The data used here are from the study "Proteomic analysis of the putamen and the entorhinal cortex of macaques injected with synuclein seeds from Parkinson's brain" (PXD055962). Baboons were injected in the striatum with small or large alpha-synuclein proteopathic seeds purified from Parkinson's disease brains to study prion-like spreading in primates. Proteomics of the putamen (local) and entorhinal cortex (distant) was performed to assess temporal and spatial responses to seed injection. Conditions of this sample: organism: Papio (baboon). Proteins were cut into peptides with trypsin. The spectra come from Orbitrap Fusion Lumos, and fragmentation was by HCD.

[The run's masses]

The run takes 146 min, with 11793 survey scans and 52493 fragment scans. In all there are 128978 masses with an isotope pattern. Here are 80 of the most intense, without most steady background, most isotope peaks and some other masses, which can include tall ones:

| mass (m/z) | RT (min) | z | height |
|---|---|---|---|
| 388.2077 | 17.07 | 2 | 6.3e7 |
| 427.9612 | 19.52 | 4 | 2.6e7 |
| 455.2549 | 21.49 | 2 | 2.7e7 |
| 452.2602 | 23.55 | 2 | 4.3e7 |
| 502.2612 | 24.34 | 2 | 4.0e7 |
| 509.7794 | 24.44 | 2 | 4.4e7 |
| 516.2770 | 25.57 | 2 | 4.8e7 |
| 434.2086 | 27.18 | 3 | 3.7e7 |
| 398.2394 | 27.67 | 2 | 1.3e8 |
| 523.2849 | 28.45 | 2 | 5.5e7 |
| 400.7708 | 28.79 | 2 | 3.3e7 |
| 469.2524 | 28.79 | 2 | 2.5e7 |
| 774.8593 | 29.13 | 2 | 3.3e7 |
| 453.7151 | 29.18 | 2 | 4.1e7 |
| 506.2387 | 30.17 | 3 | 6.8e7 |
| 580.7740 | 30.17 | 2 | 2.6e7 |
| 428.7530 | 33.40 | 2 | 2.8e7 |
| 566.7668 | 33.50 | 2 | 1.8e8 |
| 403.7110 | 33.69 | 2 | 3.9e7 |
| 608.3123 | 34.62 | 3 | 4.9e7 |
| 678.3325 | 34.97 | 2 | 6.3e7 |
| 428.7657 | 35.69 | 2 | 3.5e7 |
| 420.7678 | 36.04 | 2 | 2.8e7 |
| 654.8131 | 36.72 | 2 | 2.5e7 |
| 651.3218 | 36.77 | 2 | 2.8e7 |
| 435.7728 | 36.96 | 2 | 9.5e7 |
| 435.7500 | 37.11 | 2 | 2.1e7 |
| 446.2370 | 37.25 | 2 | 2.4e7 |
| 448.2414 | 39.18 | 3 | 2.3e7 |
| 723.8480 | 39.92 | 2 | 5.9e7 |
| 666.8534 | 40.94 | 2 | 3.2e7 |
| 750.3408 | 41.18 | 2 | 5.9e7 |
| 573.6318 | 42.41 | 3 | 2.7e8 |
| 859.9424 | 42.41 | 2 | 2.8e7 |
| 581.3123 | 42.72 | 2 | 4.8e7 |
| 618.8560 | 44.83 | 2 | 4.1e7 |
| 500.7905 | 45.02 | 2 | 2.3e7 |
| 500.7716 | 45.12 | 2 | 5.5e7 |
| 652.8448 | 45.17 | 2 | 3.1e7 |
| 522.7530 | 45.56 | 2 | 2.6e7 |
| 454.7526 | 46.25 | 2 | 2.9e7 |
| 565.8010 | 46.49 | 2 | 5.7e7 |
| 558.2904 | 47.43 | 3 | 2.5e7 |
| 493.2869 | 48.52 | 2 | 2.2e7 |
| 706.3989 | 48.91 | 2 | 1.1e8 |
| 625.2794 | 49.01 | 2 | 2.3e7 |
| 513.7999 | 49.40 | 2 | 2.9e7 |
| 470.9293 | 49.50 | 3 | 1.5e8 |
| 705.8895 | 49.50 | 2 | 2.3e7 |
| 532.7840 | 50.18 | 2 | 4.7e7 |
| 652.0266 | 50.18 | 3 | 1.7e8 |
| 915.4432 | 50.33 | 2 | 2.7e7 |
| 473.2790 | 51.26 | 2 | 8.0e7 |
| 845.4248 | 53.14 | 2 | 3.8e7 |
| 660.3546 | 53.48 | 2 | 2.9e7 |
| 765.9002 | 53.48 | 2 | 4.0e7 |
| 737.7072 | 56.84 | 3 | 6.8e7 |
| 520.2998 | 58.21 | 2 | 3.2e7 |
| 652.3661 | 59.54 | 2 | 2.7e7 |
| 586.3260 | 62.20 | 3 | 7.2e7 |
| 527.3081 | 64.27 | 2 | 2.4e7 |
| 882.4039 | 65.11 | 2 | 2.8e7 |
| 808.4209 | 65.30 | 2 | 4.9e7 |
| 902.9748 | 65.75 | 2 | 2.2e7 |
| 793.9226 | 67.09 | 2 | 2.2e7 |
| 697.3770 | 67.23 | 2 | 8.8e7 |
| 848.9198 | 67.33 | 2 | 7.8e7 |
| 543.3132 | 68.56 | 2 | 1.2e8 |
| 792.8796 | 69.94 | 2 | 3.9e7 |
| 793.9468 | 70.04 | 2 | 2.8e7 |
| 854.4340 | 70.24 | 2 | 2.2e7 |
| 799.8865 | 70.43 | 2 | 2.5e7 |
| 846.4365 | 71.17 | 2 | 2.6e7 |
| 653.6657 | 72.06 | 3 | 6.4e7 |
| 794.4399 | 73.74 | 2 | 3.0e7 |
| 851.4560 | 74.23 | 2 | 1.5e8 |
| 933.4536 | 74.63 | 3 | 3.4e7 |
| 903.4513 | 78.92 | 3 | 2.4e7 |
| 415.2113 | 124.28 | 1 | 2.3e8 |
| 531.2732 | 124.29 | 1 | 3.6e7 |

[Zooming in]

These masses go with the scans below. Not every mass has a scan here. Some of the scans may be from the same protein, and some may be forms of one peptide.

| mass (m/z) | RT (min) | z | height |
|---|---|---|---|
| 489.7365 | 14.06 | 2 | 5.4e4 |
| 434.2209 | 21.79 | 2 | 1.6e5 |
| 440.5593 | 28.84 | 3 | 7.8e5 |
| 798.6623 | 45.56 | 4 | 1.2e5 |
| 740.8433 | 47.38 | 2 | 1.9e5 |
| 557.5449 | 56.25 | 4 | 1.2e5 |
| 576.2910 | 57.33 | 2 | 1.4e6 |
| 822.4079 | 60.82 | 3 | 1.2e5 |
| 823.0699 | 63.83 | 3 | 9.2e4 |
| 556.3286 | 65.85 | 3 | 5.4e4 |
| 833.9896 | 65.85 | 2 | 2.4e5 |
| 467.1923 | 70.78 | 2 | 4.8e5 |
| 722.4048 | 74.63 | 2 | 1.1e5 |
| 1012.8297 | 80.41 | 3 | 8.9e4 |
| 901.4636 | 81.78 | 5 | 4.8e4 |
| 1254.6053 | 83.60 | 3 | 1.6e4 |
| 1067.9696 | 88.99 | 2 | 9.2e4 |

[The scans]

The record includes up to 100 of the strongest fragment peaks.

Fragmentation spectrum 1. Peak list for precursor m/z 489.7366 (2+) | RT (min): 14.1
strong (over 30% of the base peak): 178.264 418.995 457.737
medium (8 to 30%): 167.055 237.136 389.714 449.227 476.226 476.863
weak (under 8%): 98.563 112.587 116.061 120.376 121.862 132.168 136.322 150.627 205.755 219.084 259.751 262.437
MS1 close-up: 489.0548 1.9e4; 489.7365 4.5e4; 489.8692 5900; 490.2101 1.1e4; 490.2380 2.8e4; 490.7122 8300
Best hit: QM[Oxidation]RAEEAK [0.60]; something unlisted [0.40]
Peak identities:
y4	476.226
prec-CH4SO++	457.737

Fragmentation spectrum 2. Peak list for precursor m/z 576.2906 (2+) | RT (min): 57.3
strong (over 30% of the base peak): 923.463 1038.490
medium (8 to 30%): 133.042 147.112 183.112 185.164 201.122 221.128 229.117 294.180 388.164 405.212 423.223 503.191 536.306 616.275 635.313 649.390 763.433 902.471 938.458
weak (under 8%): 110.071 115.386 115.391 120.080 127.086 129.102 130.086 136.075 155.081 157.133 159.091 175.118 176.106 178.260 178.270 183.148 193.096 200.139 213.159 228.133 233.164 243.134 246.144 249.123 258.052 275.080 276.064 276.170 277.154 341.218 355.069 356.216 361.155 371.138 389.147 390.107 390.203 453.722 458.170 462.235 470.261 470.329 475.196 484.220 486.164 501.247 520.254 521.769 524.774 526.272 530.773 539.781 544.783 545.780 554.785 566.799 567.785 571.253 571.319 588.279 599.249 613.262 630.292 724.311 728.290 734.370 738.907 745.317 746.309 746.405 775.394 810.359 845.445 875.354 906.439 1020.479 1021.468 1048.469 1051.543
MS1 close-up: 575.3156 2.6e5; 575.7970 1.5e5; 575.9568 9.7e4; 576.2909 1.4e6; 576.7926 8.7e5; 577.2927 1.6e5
Best hit: IDC[Carbamidomethyl]NLLEFK [0.99]
Peak identities:
y1	147.112
y2	294.180
y3	423.223
y4	536.306
y5	649.390
y6	763.433
y7	923.463
y7++	462.235
y8	1038.490
b2	229.117
b3	389.147
b4	503.191
b5	616.275
y1-H2O	129.102
y1-NH3	130.086
y2-H2O	276.170
y2-NH3	277.154
y3-H2O	405.212
y6-NH3	746.405
y7-NH3	906.439
y7-NH3++	453.722
y8-H2O	1020.479
y8-NH3	1021.468
b3-H2O	371.138
b4-NH3	486.164
b5-NH3	599.249
a2	201.122
a3	361.155
a4	475.196
a5	588.279
internal NL-CO	200.139
internal NL	228.133
internal LE	243.134
internal C[Carbamidomethyl]N	275.080
internal DC[Carbamidomethyl]	276.064
internal NLL	341.218
internal LLE	356.216
internal C[Carbamidomethyl]NL	388.164
internal DC[Carbamidomethyl]N	390.107
internal LEF	390.203
internal NLLE	470.261
internal C[Carbamidomethyl]NLL	501.247
Imm-F	120.080
Imm-C(cam)	133.042

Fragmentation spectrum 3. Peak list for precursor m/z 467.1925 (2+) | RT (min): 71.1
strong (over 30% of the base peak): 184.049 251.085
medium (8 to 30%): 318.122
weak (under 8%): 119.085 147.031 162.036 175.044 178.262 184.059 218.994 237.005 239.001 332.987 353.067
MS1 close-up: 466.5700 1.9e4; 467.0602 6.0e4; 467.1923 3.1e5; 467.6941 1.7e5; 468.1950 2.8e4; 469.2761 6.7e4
Best hit: SYETM[Oxidation]MR [0.35]; SYETMM[Oxidation]R [0.25]; something unlisted [0.40]
The fragments leave the site open.
Peak identities (best match): -

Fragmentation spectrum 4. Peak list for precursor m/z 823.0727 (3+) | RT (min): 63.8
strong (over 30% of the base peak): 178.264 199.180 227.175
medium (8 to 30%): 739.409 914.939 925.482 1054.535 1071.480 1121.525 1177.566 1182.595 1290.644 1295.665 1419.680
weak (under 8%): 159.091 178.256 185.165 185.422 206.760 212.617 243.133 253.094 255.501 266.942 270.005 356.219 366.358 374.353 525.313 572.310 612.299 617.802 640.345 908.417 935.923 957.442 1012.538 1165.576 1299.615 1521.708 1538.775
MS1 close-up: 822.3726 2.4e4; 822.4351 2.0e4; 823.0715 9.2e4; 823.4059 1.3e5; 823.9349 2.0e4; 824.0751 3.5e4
Best hit: ILVSC[Carbamidomethyl]NNQQDLQEWVDHLQK [0.99]
Peak identities:
y4	525.313
y5	640.345
y6	739.409
y7	925.482
y8	1054.535
y9	1182.595
y10	1295.665
y12	1538.775
y17++	1071.480
y19++	1177.566
b2	227.175
y9-NH3	1165.576
y12-NH3	1521.708
a2	199.180
internal DH	253.094
Imm-W	159.091

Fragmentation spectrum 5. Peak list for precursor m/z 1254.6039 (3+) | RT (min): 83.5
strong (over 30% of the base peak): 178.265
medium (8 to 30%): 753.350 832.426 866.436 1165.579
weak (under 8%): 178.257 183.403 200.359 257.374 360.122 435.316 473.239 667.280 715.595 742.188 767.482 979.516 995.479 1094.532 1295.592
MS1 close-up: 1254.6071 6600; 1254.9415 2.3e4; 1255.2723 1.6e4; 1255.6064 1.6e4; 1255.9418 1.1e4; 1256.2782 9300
Best hit: HLDSSAAAIIDAPM[Oxidation]DIPGLNLSQQEYYPYVYYK [0.90]
Peak identities:
y3	473.239
y6	832.426
y7	995.479
b8	753.350
b9	866.436
b10	979.516
b11	1094.532
b12	1165.579
internal PM[Oxidation]D	360.122

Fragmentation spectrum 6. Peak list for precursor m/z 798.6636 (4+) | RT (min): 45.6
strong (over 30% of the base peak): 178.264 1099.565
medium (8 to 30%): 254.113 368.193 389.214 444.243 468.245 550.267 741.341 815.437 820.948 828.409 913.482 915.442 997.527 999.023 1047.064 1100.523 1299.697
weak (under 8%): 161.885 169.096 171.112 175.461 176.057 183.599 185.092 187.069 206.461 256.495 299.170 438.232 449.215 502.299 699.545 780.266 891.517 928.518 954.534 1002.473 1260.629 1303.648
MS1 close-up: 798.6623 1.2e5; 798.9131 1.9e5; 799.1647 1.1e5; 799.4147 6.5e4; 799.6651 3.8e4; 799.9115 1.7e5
Best hit: ADPALLNNHSNLKPAPTAPAVPSSPDATPEAK [0.90]
Peak identities:
y4	444.243
y8	828.409
y9	915.442
y10	1002.473
y11++	550.267
b2	187.069
b5	468.245
b12	1260.629
b18++	913.482
b20++	997.527
b21++	1047.064
y9-H2O++	449.215
internal PAPTA	438.232

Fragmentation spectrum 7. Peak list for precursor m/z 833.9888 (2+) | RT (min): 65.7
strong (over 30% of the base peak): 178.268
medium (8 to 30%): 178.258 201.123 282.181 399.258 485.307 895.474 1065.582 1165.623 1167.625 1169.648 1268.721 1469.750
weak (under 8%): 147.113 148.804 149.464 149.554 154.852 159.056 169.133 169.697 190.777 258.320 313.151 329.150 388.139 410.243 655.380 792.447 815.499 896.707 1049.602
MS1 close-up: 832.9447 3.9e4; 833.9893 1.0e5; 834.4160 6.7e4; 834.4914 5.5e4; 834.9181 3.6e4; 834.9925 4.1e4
Best hit: VTVVVGASQDIIPQLK [0.90]
Peak identities:
y1	147.113
y4	485.307
y11	1169.648
y12	1268.721
b2	201.123
b4	399.258
b3-H2O	282.181

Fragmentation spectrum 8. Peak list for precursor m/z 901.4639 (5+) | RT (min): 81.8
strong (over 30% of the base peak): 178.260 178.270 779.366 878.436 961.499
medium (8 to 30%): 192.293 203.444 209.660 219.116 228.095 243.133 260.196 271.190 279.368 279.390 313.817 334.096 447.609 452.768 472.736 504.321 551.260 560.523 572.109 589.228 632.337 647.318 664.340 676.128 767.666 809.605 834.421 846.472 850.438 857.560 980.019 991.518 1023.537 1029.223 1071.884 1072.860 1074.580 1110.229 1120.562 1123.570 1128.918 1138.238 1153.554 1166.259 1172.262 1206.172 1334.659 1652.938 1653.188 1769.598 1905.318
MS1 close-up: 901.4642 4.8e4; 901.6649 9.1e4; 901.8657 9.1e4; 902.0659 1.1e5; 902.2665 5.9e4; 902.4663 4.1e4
Best hit: no peptide assigned

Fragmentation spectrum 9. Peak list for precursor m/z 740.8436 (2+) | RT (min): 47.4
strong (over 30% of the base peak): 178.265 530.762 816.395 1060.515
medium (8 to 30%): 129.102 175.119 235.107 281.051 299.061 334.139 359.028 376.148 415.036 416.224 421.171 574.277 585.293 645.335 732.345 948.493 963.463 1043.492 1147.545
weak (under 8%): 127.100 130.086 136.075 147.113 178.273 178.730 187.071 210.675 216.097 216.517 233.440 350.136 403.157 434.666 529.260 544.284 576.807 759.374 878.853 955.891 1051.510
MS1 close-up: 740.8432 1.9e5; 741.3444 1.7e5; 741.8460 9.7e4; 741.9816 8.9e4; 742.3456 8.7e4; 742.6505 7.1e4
Best hit: ADFSPFGNTQGPSR [0.99]
Peak identities:
y1	175.119
y4	416.224
y5	544.284
y6	645.335
y7	759.374
y8	816.395
y9	963.463
y10	1060.515
y10++	530.762
y11	1147.545
y11++	574.277
b2	187.071
b3	334.139
b4	421.171
y10-NH3	1043.492
b4-H2O	403.157
internal NT	216.097
internal FS	235.107
internal DFS	350.136

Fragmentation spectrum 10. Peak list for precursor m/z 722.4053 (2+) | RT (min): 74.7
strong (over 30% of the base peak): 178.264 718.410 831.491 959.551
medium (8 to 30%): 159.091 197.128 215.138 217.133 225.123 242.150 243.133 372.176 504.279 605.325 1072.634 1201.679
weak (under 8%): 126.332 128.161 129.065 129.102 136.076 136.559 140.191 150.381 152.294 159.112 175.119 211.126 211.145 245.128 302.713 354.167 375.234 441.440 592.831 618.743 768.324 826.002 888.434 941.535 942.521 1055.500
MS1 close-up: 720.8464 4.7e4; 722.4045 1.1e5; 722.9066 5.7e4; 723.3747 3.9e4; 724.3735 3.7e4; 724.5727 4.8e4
Best hit: ELELQILTESIR [0.99]
Peak identities:
y1	175.119
y3	375.234
y4	504.279
y5	605.325
y6	718.410
y7	831.491
y8	959.551
y9	1072.634
y10	1201.679
b2	243.133
b3	372.176
y8-H2O	941.535
y8-NH3	942.521
y10-NH3++	592.831
b2-H2O	225.123
b3-H2O	354.167
a2	215.138
internal LQ	242.150

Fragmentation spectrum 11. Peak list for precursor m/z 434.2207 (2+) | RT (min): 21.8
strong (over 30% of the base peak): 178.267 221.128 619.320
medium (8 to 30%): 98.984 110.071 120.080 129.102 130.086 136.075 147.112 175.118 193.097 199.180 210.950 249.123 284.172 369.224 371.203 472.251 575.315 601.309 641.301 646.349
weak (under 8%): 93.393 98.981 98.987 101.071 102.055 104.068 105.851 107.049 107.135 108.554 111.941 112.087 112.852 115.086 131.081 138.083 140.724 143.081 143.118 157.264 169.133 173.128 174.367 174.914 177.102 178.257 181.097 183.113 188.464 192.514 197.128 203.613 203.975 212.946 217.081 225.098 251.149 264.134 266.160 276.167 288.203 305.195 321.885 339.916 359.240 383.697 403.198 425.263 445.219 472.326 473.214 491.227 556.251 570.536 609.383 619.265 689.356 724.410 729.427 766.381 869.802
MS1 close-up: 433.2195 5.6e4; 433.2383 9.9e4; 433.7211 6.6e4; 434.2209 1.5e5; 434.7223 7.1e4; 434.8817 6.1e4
Best hit: TFFTSHK [0.99]
Peak identities:
y1	147.112
y2	284.172
y3	371.203
y4	472.251
y5	619.320
y6	766.381
y6++	383.697
b2	249.123
y1-H2O	129.102
y1-NH3	130.086
y2-H2O	266.160
y5-H2O	601.309
a2	221.128
internal SH	225.098
internal FTSH	473.214
Imm-H	110.071
Imm-F	120.080

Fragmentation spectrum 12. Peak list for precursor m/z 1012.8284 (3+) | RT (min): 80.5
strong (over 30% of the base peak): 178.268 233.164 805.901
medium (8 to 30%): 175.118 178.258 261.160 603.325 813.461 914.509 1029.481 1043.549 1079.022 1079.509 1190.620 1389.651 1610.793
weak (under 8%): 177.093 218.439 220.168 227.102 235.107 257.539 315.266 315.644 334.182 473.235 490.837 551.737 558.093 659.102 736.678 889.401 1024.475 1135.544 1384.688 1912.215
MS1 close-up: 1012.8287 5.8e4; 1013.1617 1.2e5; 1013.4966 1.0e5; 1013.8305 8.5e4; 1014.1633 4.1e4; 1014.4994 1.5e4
Best hit: FLFSGNTLVSSSADPEGHFETPIWIER [0.90]
Peak identities:
y1	175.118
y4	603.325
y6	813.461
y7	914.509
y8	1043.549
y9	1190.620
y11	1384.688
y13	1610.793
y13++	805.901
y18++	1029.481
y19++	1079.022
b2	261.160
a2	233.164
internal PE	227.102
internal FS	235.107

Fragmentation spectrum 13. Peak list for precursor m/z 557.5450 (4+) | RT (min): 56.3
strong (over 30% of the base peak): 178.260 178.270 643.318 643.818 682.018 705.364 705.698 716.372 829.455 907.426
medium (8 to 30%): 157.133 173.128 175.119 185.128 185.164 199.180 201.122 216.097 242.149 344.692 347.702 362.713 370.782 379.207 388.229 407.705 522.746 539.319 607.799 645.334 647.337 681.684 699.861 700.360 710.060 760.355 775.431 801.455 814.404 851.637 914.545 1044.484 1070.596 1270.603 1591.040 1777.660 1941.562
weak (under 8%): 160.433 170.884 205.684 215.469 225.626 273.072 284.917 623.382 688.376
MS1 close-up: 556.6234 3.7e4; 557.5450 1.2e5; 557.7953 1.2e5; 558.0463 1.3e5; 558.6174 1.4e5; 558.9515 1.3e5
Best hit: LADRPYIIAGLHFDQEVNR [0.99]
Peak identities:
y1	175.119
y3	388.229
y5	645.334
y6	760.355
y7	907.426
y8	1044.484
y8++	522.746
y10++	607.799
y11++	643.318
y12++	699.861
y17+++	681.684
y18+++	705.364
b2	185.128
b6	716.372
b7	829.455
b10	1070.596
a2	157.133
a6	688.376
a7	801.455
internal IAG	242.149
internal AGLH	379.207
y11++ M+1	643.818
y12++ M+1	700.360
y18+++ M+1	705.698

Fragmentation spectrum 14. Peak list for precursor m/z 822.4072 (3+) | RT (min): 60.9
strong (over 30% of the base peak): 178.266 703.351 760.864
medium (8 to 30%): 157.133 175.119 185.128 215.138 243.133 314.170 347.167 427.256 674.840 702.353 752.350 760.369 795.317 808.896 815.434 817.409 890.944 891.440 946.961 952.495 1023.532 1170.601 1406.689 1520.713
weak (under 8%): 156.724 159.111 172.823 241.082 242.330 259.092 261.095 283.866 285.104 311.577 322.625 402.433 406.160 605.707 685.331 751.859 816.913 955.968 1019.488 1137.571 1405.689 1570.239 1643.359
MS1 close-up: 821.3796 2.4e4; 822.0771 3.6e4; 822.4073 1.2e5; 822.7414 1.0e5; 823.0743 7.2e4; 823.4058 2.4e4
Best hit: none found

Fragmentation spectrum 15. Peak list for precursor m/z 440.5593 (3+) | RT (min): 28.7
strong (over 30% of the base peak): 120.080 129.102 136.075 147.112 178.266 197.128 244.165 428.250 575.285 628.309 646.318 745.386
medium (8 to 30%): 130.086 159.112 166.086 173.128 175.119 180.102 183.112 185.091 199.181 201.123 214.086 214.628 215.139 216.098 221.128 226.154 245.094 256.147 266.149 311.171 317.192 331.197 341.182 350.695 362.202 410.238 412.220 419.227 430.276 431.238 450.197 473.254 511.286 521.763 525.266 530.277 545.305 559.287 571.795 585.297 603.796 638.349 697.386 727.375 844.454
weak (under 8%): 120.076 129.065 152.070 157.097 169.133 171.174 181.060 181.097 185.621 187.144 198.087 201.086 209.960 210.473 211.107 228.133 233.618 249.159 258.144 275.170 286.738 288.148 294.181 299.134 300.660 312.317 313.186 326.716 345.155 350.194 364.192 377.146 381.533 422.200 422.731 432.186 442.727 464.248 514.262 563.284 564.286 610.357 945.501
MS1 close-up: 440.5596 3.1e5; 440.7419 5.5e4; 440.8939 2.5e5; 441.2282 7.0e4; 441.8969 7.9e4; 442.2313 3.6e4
Best hit: IM[Oxidation]NTVSVMPSPK [0.40]; IMNTVSVM[Oxidation]PSPK [0.20]; IM[Oxidation]NTVVSMPSPK [0.15]; something unlisted [0.25]
Peak identities (best match):
y1	147.112
y2	244.165
y3	331.197
y4	428.250
y4++	214.628
y5	559.287
y7	745.386
y8	844.454
y8++	422.731
y9	945.501
y9++	473.254
y10++	530.277
y11++	603.796
b5	575.285
y1-H2O	129.102
y1-NH3	130.086
y2-H2O	226.154
y3-H2O	313.186
y3-H2O++	157.097
y4-H2O	410.238
y7-H2O	727.375
y7-H2O++	364.192
y9-H2O++	464.248
y10-NH3++	521.763
y11-CH4SO++	571.795
b2-CH4SO	197.128
b3-CH4SO	311.171
b4-CH4SO	412.220
b5-CH4SO	511.286
b7-CH4SO	697.386
prec-CH4SO+++	419.227

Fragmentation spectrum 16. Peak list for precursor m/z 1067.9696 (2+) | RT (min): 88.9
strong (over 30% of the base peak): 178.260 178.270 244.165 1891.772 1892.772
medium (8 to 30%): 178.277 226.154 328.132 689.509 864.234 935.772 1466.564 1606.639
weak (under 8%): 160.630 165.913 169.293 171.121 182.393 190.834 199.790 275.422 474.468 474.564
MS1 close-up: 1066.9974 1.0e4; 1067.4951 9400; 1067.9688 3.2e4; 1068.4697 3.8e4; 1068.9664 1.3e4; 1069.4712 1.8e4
Best hit: not identified

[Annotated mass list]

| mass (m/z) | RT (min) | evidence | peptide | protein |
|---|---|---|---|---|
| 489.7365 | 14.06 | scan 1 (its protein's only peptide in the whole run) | QM[Oxidation]RAEEAK (uncertain) | PLEKHH1, if the peptide is right (rests on one peptide) |
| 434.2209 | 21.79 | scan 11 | TFFTSHK | CMTM5 |
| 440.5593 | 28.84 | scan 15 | IM[Oxidation]NTVSVMPSPK (only a guess) | - |
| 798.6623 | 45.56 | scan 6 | ADPALLNNHSNLKPAPTAPAVPSSPDATPEAK | CEND1 |
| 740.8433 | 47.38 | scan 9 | ADFSPFGNTQGPSR | RAB3GAP2 |
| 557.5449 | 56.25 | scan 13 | LADRPYIIAGLHFDQEVNR | PCYT2 |
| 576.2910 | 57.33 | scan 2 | IDC[Carbamidomethyl]NLLEFK | ATP6V1C1 |
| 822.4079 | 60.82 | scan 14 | unknown | - |
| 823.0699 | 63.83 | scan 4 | ILVSC[Carbamidomethyl]NNQQDLQEWVDHLQK | ARHGEF7 |
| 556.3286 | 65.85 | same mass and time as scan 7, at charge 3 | VTVVVGASQDIIPQLK | COMT |
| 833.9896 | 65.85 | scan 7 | VTVVVGASQDIIPQLK | COMT |
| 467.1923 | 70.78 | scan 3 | SYETM[Oxidation]MR (only a guess) | REEP2, if the peptide is right |
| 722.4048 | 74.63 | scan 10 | ELELQILTESIR | ARHGEF7 |
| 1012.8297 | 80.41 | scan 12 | FLFSGNTLVSSSADPEGHFETPIWIER | GANAB |
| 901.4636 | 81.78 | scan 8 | unknown | - |
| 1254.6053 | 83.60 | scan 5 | HLDSSAAAIIDAPM[Oxidation]DIPGLNLSQQEYYPYVYYK | ATP6V1C1 |
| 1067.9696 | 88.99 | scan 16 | unknown | - |

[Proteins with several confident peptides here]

- Scans 2 and 5: 2 peptides of V-type proton ATPase subunit C (ATP6V1C1, A0A096N107, Papio anubis). These scans cover residues 341-382 of its 382 residues.
- Scans 4 and 10: 2 peptides of Rho guanine nucleotide exchange factor 7 (ARHGEF7, A0A2I3LIR2, Papio anubis). These scans cover residues 435-446 and 535-554 of its 862 residues.